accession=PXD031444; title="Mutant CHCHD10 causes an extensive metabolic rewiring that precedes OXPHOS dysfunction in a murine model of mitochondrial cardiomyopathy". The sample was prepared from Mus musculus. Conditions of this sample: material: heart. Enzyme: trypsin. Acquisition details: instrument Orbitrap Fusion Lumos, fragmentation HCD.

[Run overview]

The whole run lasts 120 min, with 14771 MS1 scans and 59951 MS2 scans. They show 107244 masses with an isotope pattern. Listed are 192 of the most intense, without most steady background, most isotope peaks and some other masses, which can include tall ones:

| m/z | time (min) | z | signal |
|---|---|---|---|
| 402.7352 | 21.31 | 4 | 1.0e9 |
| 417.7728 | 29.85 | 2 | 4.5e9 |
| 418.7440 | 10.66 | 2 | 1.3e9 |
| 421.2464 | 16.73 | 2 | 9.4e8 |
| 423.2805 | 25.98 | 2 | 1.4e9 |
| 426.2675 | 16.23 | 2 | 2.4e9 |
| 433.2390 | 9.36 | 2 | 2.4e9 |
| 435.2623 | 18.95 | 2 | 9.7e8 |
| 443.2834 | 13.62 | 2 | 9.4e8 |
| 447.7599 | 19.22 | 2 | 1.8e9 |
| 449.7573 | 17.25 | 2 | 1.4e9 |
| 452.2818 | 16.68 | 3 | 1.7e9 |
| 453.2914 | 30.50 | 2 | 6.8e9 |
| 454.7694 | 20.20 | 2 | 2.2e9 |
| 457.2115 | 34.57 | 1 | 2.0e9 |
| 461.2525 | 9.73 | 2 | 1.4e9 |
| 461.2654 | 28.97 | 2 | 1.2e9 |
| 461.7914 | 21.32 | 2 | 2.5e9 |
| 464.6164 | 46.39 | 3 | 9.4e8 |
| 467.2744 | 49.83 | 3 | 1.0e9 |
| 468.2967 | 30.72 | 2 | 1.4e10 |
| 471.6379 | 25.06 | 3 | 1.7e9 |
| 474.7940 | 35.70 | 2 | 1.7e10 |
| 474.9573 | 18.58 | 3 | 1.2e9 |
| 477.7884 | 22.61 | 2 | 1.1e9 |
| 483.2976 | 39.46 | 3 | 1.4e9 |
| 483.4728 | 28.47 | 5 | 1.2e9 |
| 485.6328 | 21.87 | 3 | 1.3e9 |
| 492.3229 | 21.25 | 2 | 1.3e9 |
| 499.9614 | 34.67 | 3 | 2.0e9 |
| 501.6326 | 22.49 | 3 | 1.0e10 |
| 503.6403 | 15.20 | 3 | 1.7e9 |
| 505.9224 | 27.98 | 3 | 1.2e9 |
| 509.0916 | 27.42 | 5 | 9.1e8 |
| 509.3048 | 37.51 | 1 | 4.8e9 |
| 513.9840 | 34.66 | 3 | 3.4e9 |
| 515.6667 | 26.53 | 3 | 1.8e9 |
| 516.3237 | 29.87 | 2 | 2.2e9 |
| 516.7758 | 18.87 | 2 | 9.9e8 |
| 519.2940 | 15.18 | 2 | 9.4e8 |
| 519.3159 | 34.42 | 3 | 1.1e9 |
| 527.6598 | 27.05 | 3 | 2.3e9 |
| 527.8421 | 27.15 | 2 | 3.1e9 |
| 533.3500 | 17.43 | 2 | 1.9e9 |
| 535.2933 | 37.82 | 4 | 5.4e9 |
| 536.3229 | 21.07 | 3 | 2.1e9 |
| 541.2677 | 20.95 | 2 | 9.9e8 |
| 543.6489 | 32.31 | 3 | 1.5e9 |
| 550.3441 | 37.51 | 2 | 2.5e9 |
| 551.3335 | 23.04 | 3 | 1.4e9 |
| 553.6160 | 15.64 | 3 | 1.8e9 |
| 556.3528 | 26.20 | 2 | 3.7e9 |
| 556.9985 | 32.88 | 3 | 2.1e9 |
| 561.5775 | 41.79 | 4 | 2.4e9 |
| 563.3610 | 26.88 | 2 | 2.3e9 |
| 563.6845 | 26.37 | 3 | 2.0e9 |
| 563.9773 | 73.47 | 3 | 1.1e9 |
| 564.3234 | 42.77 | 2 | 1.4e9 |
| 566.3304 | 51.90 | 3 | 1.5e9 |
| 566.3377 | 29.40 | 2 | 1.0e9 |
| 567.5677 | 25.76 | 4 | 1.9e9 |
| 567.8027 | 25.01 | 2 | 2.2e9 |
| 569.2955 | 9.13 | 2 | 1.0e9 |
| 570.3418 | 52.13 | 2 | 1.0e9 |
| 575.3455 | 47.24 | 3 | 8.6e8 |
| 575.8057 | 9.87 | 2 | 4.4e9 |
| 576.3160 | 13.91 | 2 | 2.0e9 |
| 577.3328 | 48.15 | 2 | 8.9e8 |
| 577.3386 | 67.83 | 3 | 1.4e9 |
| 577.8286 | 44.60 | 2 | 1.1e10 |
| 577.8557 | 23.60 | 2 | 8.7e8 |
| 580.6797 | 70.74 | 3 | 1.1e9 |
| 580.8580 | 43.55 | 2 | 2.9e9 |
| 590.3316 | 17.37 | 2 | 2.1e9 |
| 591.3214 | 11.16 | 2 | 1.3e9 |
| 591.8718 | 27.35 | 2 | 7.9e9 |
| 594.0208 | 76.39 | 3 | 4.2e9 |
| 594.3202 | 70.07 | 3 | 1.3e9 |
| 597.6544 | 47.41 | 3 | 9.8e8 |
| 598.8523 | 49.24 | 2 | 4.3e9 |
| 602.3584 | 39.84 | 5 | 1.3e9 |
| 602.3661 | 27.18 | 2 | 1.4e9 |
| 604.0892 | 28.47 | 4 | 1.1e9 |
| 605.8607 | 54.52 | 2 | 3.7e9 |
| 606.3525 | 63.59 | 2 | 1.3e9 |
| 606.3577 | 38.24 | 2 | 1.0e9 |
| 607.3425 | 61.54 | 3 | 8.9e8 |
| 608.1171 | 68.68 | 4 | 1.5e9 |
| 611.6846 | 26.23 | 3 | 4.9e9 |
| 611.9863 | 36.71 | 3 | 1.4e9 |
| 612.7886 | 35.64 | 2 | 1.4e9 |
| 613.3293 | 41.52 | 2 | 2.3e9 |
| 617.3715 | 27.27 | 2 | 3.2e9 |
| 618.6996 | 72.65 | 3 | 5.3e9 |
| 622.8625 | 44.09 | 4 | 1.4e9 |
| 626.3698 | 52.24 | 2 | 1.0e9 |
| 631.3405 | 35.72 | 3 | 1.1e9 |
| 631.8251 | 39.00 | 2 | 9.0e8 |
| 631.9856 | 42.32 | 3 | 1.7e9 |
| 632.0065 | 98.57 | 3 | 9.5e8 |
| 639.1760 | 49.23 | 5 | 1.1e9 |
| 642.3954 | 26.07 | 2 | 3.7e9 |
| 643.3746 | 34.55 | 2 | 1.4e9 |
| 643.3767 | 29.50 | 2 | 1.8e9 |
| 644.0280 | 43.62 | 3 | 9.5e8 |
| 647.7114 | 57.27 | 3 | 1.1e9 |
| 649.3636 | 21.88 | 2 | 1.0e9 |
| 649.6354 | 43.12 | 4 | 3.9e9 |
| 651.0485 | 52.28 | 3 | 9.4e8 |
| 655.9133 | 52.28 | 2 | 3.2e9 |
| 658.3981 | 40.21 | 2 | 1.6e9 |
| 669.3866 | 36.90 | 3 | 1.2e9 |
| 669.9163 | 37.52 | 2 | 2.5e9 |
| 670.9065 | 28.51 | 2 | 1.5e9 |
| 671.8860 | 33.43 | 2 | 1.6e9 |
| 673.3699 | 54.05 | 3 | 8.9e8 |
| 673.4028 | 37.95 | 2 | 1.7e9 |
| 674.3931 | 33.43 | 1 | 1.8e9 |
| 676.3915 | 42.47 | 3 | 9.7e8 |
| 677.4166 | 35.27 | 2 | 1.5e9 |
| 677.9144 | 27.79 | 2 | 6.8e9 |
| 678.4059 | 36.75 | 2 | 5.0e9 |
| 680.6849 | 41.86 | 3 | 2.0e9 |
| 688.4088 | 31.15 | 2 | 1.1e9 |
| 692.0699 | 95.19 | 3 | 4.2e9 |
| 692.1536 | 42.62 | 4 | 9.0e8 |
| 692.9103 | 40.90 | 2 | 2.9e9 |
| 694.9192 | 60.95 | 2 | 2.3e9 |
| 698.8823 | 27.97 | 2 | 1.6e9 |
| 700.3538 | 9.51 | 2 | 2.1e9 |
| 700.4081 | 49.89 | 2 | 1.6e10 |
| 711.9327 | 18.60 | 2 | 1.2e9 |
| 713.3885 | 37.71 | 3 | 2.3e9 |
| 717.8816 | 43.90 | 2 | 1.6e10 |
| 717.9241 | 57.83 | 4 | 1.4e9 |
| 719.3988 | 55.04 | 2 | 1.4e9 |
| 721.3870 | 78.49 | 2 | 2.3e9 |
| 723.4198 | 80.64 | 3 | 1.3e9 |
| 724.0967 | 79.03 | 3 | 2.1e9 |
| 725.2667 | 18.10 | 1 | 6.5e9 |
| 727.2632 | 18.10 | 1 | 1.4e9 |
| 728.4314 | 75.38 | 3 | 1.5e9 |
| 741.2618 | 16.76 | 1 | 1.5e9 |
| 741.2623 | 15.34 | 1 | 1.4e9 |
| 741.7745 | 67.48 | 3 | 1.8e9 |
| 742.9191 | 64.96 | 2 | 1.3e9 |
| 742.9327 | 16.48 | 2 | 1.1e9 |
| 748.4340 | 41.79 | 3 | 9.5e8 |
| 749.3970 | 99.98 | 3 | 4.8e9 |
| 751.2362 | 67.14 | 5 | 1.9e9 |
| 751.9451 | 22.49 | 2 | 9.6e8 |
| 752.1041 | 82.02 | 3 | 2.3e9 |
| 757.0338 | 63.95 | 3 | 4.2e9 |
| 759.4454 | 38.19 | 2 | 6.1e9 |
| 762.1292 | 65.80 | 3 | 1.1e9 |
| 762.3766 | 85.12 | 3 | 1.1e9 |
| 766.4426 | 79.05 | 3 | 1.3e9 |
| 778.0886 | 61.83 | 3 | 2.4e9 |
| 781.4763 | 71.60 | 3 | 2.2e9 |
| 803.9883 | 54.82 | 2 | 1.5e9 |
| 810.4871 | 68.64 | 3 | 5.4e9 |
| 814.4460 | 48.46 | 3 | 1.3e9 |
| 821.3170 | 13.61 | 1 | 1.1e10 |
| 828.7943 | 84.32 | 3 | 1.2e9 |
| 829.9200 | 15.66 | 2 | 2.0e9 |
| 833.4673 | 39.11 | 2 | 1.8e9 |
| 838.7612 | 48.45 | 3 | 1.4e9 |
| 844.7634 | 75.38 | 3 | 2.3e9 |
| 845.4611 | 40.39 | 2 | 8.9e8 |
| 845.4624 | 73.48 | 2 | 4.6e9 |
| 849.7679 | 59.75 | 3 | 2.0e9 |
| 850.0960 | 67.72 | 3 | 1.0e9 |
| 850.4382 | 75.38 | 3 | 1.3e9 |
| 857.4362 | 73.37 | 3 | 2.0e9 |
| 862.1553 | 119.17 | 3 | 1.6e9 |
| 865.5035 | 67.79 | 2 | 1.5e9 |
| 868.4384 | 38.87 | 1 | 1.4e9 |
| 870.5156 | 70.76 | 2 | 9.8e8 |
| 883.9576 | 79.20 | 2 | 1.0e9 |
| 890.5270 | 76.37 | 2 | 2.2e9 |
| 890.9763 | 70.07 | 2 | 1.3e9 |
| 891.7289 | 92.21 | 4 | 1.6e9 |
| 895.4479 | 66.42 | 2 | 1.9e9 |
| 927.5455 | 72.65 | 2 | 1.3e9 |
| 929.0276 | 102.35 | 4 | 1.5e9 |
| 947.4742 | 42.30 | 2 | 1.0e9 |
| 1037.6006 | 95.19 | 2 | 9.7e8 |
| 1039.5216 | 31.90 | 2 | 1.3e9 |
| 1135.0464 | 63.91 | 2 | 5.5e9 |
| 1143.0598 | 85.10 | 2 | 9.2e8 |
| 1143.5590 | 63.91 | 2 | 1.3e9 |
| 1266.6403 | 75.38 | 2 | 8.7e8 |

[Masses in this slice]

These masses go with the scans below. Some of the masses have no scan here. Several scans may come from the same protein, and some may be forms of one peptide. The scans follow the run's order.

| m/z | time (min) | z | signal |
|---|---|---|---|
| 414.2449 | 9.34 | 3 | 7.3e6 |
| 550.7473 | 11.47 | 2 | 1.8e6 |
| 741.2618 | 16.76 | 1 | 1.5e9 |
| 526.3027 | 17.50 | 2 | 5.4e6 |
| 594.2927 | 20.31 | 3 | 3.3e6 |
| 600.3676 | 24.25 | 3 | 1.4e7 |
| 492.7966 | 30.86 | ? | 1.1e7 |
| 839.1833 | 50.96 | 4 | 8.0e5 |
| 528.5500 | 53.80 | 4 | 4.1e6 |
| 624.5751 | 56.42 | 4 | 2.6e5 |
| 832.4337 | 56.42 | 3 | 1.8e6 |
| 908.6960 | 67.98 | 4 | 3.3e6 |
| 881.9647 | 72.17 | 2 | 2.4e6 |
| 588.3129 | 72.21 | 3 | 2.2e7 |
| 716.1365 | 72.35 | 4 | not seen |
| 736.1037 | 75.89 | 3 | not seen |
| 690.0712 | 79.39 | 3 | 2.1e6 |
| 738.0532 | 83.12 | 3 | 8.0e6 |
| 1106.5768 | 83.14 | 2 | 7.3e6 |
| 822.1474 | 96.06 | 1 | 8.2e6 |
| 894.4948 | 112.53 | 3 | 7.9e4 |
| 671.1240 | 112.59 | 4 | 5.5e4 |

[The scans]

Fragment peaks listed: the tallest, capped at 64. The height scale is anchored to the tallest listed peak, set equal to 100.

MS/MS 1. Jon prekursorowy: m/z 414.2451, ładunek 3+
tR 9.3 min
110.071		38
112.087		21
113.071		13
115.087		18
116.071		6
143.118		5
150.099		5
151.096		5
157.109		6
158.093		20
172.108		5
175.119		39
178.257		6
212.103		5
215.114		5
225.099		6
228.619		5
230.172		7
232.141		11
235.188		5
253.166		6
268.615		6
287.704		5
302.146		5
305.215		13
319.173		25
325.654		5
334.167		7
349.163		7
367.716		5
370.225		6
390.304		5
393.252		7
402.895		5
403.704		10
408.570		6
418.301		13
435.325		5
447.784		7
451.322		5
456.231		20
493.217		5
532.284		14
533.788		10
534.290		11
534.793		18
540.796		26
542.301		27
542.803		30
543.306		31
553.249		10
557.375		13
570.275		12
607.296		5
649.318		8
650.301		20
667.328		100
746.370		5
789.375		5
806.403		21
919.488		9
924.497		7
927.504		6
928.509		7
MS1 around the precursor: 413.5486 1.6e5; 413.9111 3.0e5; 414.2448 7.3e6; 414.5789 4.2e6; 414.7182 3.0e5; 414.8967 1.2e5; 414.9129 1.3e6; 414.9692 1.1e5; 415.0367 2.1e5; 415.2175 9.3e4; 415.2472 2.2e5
Candidates, best first:
- (tmtpro)-LRPNHSGR	confident
Identified fragments:
y1	175.119
y2	232.141
y3	319.173
y4	456.231
y4²⁺	228.619
y5	570.275
y6	667.328
y6²⁺	334.167
b1	418.301
b2²⁺	287.704
b4²⁺	393.252
y1-H2O	157.109
y1-NH3	158.093
y2-NH3	215.114
y3-NH3	302.146
y5-NH3	553.249
y6-H2O	649.318
y6-NH3	650.301
y6-NH3²⁺	325.654
y7-NH3	806.403
y7-NH3²⁺	403.704
b2-NH3	557.375
a1	390.304
prec-NH3³⁺	408.570
int PN	212.103
int HS	225.099
int PNH	349.163
int PNHSG	493.217
immonium H	110.071
immonium R-NH3	112.087
intact tag	305.215

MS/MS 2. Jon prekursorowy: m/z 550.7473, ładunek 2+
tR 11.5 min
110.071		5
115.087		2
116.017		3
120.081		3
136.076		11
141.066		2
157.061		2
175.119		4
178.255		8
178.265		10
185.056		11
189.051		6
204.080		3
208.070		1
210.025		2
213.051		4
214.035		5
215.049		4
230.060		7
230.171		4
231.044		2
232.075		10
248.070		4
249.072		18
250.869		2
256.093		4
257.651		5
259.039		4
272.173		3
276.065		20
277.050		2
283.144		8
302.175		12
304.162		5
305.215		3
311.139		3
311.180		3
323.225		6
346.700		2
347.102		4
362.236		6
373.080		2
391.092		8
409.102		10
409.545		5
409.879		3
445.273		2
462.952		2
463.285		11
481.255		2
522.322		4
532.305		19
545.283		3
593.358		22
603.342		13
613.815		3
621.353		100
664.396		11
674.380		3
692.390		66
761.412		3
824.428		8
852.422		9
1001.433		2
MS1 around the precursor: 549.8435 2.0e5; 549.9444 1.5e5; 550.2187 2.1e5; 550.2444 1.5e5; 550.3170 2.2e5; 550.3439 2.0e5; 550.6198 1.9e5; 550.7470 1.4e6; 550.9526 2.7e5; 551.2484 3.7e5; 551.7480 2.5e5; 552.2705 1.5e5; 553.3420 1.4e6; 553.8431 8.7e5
Candidates, best first:
- (tmtpro)-GTSAAC(cam)DD	confident
Identified fragments:
y2	249.072
y3	409.102
b1	362.236
b2	463.285
b4	621.353
b5	692.390
b6	852.422
y3-H2O	391.092
b2-H2O	445.273
b3-H2O	532.305
b4-H2O	603.342
b5-H2O	674.380
a3	522.322
a4	593.358
a5	664.396
a6	824.428
int AC(cam)-CO	204.080
int AC(cam)	232.075
int C(cam)D-CO	248.070
int C(cam)D	276.065
int AC(cam)D	347.102
intact tag	305.215

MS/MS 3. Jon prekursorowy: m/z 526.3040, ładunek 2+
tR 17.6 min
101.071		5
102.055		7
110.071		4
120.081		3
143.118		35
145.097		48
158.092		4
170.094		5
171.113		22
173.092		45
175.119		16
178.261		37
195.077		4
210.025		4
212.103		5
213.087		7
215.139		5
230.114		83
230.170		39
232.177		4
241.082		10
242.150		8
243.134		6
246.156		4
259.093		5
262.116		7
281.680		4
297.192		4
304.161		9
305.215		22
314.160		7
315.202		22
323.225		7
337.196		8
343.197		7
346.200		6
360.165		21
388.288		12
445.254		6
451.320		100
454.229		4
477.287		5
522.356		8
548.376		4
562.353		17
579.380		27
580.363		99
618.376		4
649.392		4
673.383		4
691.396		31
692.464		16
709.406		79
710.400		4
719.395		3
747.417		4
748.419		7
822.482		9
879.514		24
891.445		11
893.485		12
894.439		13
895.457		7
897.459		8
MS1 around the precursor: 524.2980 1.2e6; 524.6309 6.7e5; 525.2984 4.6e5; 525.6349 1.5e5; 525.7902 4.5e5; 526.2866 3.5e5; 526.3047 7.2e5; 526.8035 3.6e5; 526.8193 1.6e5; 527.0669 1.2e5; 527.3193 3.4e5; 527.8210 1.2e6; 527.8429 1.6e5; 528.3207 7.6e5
Candidates, best first:
- TAGLEEK(tmtpro)	confident
Identified fragments:
y1	451.320
y2	580.363
y3	709.406
y4	822.482
y5	879.514
b2	173.092
b3	230.114
b4	343.197
y2-H2O	562.353
y3-H2O	691.396
b3-H2O	212.103
b5-H2O	454.229
a2	145.097
a4	315.202
int GL-CO	143.118
int GL	171.113
int LE-CO	215.139
int EE-H2O	241.082
int AGL	242.150
int LE	243.134
int EE	259.093
immonium E	102.055
intact tag	305.215

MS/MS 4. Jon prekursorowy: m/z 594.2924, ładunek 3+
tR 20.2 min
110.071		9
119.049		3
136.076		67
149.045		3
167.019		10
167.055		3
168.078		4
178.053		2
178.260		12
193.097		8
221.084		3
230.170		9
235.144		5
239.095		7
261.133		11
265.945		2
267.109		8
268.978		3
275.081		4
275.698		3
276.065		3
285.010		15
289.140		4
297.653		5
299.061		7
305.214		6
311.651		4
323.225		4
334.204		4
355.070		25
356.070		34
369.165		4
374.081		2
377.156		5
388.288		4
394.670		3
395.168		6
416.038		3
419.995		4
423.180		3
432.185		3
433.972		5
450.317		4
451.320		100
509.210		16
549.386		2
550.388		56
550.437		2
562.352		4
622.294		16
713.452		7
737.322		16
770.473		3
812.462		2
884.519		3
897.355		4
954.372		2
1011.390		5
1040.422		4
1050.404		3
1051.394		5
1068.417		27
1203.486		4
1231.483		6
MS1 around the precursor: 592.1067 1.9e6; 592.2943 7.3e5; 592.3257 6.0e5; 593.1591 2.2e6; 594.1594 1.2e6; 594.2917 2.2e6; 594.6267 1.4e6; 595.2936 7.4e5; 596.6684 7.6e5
Candidates, best first:
- HEQNIDC(cam)GGGYVK(tmtpro)	confident
Identified fragments:
y1	451.320
y2	550.388
y2²⁺	275.698
y3	713.452
y4	770.473
y6	884.519
b2	267.109
b3	395.168
b4	509.210
b5	622.294
b5²⁺	311.651
b6	737.322
b6²⁺	369.165
b7	897.355
b8	954.372
b9	1011.390
b10	1068.417
b11	1231.483
b3-H2O	377.156
b10-H2O	1050.404
b10-NH3	1051.394
a10	1040.422
a11	1203.486
int C(cam)GG	275.081
int DC(cam)	276.065
immonium H	110.071
immonium Y	136.076
intact tag	305.214

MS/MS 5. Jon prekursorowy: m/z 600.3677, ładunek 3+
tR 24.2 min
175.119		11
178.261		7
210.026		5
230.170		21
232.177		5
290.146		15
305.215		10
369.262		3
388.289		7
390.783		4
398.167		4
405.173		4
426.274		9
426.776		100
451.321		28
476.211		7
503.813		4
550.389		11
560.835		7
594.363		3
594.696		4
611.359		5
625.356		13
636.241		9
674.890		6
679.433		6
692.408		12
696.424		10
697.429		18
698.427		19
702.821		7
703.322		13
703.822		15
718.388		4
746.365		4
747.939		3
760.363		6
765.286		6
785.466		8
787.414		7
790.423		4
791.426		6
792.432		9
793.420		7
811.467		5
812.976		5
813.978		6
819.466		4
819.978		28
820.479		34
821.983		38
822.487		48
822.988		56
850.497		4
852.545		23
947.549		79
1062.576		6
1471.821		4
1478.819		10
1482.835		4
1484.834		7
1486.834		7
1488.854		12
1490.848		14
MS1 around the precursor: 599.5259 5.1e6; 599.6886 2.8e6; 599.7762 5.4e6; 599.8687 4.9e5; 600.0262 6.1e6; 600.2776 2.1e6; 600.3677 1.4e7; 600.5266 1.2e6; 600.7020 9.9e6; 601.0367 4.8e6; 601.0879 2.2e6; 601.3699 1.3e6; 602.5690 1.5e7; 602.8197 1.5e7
Candidates, best first:
- (tmtpro)-K(tmtpro)DPGNEVK(tmtpro)	confident
Identified fragments:
y1	451.321
y2	550.389
y3	679.433
y5	850.497
y6	947.549
y7	1062.576
b1²⁺	369.262
b2	852.545
b2²⁺	426.776
b4²⁺	503.813
b5²⁺	560.835
b6²⁺	625.356
b7²⁺	674.890
prec-H2O³⁺	594.363
prec-NH3³⁺	594.696
int PGNE	398.167
intact tag	305.215

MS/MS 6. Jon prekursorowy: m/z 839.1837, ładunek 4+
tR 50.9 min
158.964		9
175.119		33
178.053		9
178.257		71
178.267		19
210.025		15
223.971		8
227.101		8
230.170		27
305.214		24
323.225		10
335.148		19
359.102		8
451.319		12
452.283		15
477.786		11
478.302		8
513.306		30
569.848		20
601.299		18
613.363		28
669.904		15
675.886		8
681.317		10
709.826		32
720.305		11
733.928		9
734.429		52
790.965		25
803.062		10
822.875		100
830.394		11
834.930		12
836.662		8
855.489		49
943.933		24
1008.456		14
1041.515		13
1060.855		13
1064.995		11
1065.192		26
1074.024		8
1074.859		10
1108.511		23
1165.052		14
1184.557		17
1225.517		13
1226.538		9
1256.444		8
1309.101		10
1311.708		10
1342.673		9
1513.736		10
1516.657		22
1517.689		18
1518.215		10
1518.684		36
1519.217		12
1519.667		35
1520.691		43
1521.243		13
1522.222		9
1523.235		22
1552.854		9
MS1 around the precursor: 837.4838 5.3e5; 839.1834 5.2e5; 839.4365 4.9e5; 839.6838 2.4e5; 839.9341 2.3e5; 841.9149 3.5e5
Candidates, best first:
- (tmtpro)-K(tmtpro)C(cam)GALSLELEPEGC(cam)PENTGTSPSRR	confident
Identified fragments:
y1	175.119
y11²⁺	601.299
y12²⁺	681.317
y13²⁺	709.826
y15²⁺	822.875
y17²⁺	943.933
y18²⁺	1008.456
y19²⁺	1064.995
y20²⁺	1108.511
y21²⁺	1165.052
y24²⁺	1309.101
b3²⁺	477.786
b4²⁺	513.306
b5²⁺	569.848
b6²⁺	613.363
b7²⁺	669.904
b8²⁺	734.429
b9²⁺	790.965
b10²⁺	855.489
y11-NH3	1184.557
prec-NH3⁴⁺	834.930
int EP	227.101
intact tag	305.214

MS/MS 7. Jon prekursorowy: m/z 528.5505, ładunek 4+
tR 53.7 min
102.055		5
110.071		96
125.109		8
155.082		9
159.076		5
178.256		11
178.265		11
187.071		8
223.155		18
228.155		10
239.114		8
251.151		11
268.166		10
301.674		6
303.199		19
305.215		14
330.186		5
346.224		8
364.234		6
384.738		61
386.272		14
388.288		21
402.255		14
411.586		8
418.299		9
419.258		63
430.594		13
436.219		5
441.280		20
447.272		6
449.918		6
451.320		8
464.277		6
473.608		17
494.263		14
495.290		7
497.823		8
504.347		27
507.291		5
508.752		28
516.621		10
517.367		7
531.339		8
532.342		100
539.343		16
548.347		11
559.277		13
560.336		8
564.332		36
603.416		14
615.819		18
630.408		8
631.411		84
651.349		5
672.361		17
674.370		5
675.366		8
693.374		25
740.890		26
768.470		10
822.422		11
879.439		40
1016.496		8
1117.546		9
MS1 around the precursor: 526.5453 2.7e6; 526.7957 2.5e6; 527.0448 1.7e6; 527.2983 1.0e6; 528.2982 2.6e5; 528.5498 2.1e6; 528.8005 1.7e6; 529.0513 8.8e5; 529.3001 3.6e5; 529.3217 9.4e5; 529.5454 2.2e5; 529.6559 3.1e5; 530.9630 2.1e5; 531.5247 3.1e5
Candidates, best first: not identified

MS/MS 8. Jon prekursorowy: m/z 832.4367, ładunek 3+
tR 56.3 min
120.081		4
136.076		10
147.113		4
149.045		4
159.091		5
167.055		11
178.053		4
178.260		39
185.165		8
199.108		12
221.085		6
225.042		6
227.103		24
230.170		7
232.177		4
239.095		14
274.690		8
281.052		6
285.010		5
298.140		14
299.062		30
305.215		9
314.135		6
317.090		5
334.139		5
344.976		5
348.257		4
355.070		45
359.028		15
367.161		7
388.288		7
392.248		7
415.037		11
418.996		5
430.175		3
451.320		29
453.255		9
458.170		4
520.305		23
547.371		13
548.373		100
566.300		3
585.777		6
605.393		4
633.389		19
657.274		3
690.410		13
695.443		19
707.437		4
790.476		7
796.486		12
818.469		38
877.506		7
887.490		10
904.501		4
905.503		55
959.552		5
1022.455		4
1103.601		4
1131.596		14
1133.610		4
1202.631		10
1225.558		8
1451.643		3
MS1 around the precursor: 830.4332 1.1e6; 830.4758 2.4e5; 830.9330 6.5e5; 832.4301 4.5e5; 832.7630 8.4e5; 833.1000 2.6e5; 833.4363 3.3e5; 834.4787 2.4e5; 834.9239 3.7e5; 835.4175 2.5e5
Candidates, best first:
- (tmtpro)-SQLGQSPEAC(cam)SSYTFPK(tmtpro)	probable
Identified fragments:
y1	451.320
y2	548.373
y2²⁺	274.690
y3	695.443
y4	796.486
y5	959.552
y7	1133.610
b1	392.248
b2	520.305
b3	633.389
b4	690.410
b5	818.469
b6	905.503
b8	1131.596
b9	1202.631
b6-H2O	887.490
a3	605.393
a5	790.476
a6	877.506
a8	1103.601
int PE-CO	199.108
int PE	227.103
int PEA	298.140
int SPE	314.135
int PEAC(cam)	458.170
immonium F	120.081
immonium Y	136.076
intact tag	305.215

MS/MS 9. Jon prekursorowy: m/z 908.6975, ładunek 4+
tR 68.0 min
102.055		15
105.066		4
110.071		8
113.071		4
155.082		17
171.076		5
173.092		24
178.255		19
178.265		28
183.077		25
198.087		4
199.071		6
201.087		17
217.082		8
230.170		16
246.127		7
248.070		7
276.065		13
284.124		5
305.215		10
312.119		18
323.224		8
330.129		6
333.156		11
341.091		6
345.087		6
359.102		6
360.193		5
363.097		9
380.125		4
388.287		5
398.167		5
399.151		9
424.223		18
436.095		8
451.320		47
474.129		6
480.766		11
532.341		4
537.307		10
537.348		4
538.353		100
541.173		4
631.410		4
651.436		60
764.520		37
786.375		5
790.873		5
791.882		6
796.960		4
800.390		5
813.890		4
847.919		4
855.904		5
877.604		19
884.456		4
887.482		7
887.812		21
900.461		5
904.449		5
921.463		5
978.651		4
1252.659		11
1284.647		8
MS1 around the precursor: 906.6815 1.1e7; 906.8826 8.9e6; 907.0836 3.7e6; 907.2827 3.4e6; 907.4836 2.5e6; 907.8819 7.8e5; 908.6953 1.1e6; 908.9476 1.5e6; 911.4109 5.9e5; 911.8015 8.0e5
Candidates, best first: unknown

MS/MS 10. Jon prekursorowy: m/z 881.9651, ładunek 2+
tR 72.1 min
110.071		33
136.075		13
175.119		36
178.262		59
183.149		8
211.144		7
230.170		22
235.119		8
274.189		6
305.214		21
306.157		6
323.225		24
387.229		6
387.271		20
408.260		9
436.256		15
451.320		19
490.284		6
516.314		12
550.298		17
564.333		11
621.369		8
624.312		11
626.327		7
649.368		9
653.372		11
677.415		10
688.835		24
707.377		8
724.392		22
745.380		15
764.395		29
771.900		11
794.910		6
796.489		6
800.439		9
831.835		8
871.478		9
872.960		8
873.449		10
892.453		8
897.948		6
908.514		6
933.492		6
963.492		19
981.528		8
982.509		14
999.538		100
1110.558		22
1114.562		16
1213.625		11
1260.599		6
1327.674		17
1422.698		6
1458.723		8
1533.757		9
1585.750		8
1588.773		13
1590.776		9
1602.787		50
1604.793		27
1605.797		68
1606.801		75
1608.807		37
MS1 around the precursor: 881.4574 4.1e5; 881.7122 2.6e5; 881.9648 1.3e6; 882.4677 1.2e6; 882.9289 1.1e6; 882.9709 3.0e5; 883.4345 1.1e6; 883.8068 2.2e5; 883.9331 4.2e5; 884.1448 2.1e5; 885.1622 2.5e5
Candidates, best first:
- (tmtpro)-MNVDQAFHELVR	confident
Identified fragments:
y1	175.119
y2	274.189
y3	387.271
y4	516.314
y5	653.372
y6	800.439
y7	871.478
y8	999.538
y9	1114.562
y10	1213.625
y11	1327.674
b1	436.256
b2	550.298
b3	649.368
b4	764.395
b5	892.453
b6	963.492
b7	1110.558
b8²⁺	624.312
b9²⁺	688.835
b10²⁺	745.380
b11²⁺	794.910
y8-H2O	981.528
y8-NH3	982.509
a1	408.260
a3	621.369
prec-H2O²⁺	872.960
prec-NH3²⁺	873.449
immonium H	110.071
intact tag	305.214

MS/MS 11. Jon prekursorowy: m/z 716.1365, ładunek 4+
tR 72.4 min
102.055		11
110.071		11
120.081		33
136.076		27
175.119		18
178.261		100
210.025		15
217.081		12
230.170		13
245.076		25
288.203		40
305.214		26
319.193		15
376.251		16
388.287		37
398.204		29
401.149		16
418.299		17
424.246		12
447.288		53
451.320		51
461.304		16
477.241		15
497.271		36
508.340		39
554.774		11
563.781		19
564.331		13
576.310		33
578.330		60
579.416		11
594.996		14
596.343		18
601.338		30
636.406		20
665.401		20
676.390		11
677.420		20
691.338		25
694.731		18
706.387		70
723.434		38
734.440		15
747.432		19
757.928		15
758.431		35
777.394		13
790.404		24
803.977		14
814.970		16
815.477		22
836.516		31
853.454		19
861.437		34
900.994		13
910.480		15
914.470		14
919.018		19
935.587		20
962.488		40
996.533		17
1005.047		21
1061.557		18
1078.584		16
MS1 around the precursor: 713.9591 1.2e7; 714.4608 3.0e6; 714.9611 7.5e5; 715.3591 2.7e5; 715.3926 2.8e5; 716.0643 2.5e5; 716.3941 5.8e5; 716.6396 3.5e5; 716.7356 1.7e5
Candidates, best first:
- (tmtpro)-AAMQFGDTEIK(tmtpro)VTAVDVSTNR	confident
Identified fragments:
y1	175.119
y4	477.241
y5	576.310
y6	691.338
y7	790.404
y8	861.437
y9	962.488
y10	1061.557
y11²⁺	747.432
y12²⁺	803.977
y14²⁺	919.018
y16²⁺	1005.047
y17²⁺	1078.584
b1	376.251
b2	447.288
b3	578.330
b4	706.387
b5	853.454
b6	910.480
b11²⁺	900.994
y16-NH3²⁺	996.533
immonium E	102.055
immonium F	120.081
intact tag	305.214

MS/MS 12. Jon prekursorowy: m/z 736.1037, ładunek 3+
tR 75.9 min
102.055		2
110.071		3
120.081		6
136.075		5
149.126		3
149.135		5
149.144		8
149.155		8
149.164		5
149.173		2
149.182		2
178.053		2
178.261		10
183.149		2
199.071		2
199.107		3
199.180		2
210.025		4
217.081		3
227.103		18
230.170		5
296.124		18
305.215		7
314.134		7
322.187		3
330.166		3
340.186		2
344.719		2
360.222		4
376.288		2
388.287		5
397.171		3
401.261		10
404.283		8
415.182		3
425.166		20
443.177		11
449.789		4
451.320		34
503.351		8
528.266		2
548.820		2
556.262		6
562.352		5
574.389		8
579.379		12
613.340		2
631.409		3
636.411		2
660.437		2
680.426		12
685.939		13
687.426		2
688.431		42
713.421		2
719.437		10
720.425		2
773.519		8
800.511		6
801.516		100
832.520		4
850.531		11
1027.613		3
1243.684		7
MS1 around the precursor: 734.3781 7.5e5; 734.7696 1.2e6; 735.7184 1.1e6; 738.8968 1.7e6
Candidates, best first:
- (tmtpro)-VVANLPESELLGTQK(tmtpro)	confident
Identified fragments:
y1	451.320
y2	579.379
y3	680.426
y5	850.531
b1	404.283
b2	503.351
b3	574.389
b4	688.431
b5	801.516
b7	1027.613
b9	1243.684
y2-NH3	562.352
y4-H2O	719.437
y4-NH3	720.425
y4-H2O²⁺	360.222
y5-H2O	832.520
a1	376.288
a4	660.437
a5	773.519
int ES-H2O	199.071
int PE-CO	199.107
int ES	217.081
int PE	227.103
int PES-H2O	296.124
int PES	314.134
int SEL	330.166
int LPE	340.186
int PESE	443.177
int PESEL	556.262
immonium E	102.055
intact tag	305.215

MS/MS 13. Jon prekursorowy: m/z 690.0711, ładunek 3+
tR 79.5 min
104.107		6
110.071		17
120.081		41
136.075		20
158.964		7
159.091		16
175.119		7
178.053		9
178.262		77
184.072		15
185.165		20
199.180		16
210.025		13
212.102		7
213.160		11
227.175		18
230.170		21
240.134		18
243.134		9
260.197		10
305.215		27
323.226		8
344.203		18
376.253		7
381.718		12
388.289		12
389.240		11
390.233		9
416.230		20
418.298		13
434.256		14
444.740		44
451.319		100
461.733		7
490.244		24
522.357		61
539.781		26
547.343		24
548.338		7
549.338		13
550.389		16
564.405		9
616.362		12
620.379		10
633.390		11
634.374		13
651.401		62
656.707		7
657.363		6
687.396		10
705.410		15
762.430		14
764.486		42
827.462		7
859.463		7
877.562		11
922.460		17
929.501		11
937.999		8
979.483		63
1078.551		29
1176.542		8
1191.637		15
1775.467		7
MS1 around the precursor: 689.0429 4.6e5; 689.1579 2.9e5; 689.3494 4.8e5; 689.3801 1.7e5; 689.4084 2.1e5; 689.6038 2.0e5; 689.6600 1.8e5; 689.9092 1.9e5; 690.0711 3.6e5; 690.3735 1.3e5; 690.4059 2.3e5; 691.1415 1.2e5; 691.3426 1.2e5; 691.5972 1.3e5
Candidates, best first:
- (tmtpro)-EISAGC(cam)GVLLIEAK(tmtpro)	confident
Identified fragments:
y1	451.319
y2	522.357
y3	651.401
y4	764.486
y5	877.562
b1	434.256
b2	547.343
b3	634.374
b4	705.410
b5	762.430
b6	922.460
b7	979.483
b8	1078.551
b9	1191.637
y3-H2O	633.390
b3-H2O	616.362
b4-H2O	687.396
int VL-CO	185.165
int LL-CO	199.180
int VL	213.160
int LL	227.175
int IE	243.134
intact tag	305.215

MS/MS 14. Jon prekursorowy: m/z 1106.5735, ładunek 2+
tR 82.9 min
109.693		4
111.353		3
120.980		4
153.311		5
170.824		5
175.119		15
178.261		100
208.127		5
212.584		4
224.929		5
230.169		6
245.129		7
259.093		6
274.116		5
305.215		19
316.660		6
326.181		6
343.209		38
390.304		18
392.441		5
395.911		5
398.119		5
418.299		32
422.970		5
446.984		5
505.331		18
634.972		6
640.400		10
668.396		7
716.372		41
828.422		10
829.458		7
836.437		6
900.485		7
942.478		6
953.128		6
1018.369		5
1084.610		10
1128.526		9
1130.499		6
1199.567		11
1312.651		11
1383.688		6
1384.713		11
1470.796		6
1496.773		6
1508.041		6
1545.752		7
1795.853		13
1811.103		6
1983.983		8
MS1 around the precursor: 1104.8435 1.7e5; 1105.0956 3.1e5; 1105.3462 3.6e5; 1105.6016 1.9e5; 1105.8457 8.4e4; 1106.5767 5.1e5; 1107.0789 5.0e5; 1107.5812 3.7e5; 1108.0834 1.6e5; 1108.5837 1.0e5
Candidates, best first:
- (tmtpro)-LSYC(cam)GGGEALAIPFEPAR	confident
Identified fragments:
y1	175.119
y3	343.209
y6	716.372
y7	829.458
y8	900.485
y10	1084.610
y14	1384.713
b1	418.299
b2	505.331
b3	668.396
b4	828.422
b8	1128.526
b9	1199.567
b10	1312.651
b11	1383.688
b12	1496.773
y3-NH3	326.181
a1	390.304
a3	640.400
int PF	245.129
intact tag	305.215

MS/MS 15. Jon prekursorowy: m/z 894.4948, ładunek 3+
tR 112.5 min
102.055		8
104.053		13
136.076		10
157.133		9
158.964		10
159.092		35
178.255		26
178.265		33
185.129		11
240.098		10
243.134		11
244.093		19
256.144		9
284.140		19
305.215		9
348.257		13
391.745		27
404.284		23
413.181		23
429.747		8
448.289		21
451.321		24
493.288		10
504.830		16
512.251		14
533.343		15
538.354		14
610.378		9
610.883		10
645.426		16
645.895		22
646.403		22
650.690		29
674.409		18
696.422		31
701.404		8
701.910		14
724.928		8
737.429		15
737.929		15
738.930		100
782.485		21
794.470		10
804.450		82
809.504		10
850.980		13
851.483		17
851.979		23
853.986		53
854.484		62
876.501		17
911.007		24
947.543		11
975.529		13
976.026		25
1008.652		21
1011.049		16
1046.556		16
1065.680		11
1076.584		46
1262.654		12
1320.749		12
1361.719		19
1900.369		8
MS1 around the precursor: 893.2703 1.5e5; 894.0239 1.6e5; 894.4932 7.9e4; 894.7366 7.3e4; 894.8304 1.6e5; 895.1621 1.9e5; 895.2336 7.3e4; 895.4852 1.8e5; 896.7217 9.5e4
Candidates, best first:
- (tmtpro)-VLETEAEWVPWEVIGTSK(tmtpro)	confident
Identified fragments:
y1	451.321
y2	538.354
y4	696.422
y5	809.504
y9	1320.749
b1	404.284
b3	646.403
b5	876.501
b6	947.543
b7	1076.584
b8	1262.654
b9	1361.719
y10-H2O²⁺	701.404
y10-NH3²⁺	701.910
int PWE	413.181
int EWVP	512.251
immonium E	102.055
immonium W	159.092
intact tag	305.215

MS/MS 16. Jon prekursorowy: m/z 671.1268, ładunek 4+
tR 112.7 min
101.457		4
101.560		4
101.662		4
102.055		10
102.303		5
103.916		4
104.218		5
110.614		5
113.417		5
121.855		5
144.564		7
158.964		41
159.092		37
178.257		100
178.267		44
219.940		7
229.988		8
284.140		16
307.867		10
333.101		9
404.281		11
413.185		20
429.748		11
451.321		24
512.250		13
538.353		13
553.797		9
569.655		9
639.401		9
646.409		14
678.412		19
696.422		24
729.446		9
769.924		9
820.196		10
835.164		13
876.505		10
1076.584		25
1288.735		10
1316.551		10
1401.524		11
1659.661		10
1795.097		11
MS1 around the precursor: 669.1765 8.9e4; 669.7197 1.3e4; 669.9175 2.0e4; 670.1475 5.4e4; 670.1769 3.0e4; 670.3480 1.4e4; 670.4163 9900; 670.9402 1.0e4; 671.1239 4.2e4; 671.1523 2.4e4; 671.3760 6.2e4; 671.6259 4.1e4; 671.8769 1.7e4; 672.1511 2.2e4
Same neutral mass as scan 15, at another charge and at about the same time. Recurring here: that scan's b1, b3, b5, b7, y1, y2 and y4.
Candidates, best first:
- (tmtpro)-VLETEAEWVPWEVIGTSK(tmtpro)	probable
Identified fragments:
y1	451.321
y2	538.353
y3	639.401
y4	696.422
b1	404.281
b3	646.409
b5	876.505
b7	1076.584
y4-H2O	678.412
b4-H2O	729.446
int PWE	413.185
int EWVP	512.250
immonium E	102.055
immonium W	159.092

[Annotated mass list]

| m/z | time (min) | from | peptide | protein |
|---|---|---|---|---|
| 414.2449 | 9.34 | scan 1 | (tmtpro)-LRPNHSGR | UPF0598 protein C8orf82 homolog (Q8VE95) |
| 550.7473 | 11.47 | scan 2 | (tmtpro)-GTSAAC(cam)DD | Pitpnb |
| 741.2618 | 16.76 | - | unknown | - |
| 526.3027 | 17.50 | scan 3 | TAGLEEK(tmtpro) | Ipo5 (or a close relative) |
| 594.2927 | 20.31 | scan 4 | HEQNIDC(cam)GGGYVK(tmtpro) | Calr |
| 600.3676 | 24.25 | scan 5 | (tmtpro)-K(tmtpro)DPGNEVK(tmtpro) | Eci2 |
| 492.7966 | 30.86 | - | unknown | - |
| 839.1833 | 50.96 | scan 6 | (tmtpro)-K(tmtpro)C(cam)GALSLELEPEGC(cam)PENTGTSPSRR | Hspa12b |
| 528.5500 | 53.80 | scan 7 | unknown | - |
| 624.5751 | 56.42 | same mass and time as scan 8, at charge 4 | (tmtpro)-SQLGQSPEAC(cam)SSYTFPK(tmtpro) | Eci2 |
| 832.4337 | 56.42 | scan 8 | (tmtpro)-SQLGQSPEAC(cam)SSYTFPK(tmtpro) | Eci2 |
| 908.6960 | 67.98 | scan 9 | unknown | - |
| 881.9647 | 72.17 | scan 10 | (tmtpro)-MNVDQAFHELVR | Rras2 |
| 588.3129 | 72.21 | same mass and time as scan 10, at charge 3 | (tmtpro)-MNVDQAFHELVR | Rras2 |
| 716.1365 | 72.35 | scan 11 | (tmtpro)-AAMQFGDTEIK(tmtpro)VTAVDVSTNR | Hspa12b |
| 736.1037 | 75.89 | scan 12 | (tmtpro)-VVANLPESELLGTQK(tmtpro) | Ehbp1l1 |
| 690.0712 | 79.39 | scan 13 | (tmtpro)-EISAGC(cam)GVLLIEAK(tmtpro) | a variant or close relative of Ehbp1l1 |
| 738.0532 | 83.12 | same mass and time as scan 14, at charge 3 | (tmtpro)-LSYC(cam)GGGEALAIPFEPAR | UPF0598 protein C8orf82 homolog (Q8VE95) |
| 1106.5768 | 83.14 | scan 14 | (tmtpro)-LSYC(cam)GGGEALAIPFEPAR | UPF0598 protein C8orf82 homolog (Q8VE95) |
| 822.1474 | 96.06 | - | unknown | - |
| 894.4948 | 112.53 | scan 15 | (tmtpro)-VLETEAEWVPWEVIGTSK(tmtpro) | Ehbp1l1 |
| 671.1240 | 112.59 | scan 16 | (tmtpro)-VLETEAEWVPWEVIGTSK(tmtpro) | Ehbp1l1 |

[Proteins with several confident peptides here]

- Scans 1 and 14: 2 peptides of UPF0598 protein C8orf82 homolog (Q8VE95). These scans cover residues 82-89 and 129-146 of its 218 residues.
- Scans 5 and 8: 2 peptides of Enoyl-CoA delta isomerase 2 (Eci2, Q9WUR2). These scans cover residues 53-60 and 270-286 of its 391 residues.
- Scans 6 and 11: 2 peptides of Heat shock 70 kDa protein 12B (Hspa12b, Q9CZJ2). These scans cover residues 626-650 and 654-674 of its 685 residues.
- Scans 12, 13, 15 and 16: 3 peptides of EH domain-binding protein 1-like protein 1 (Ehbp1l1, Q99MS7) or of its close relatives.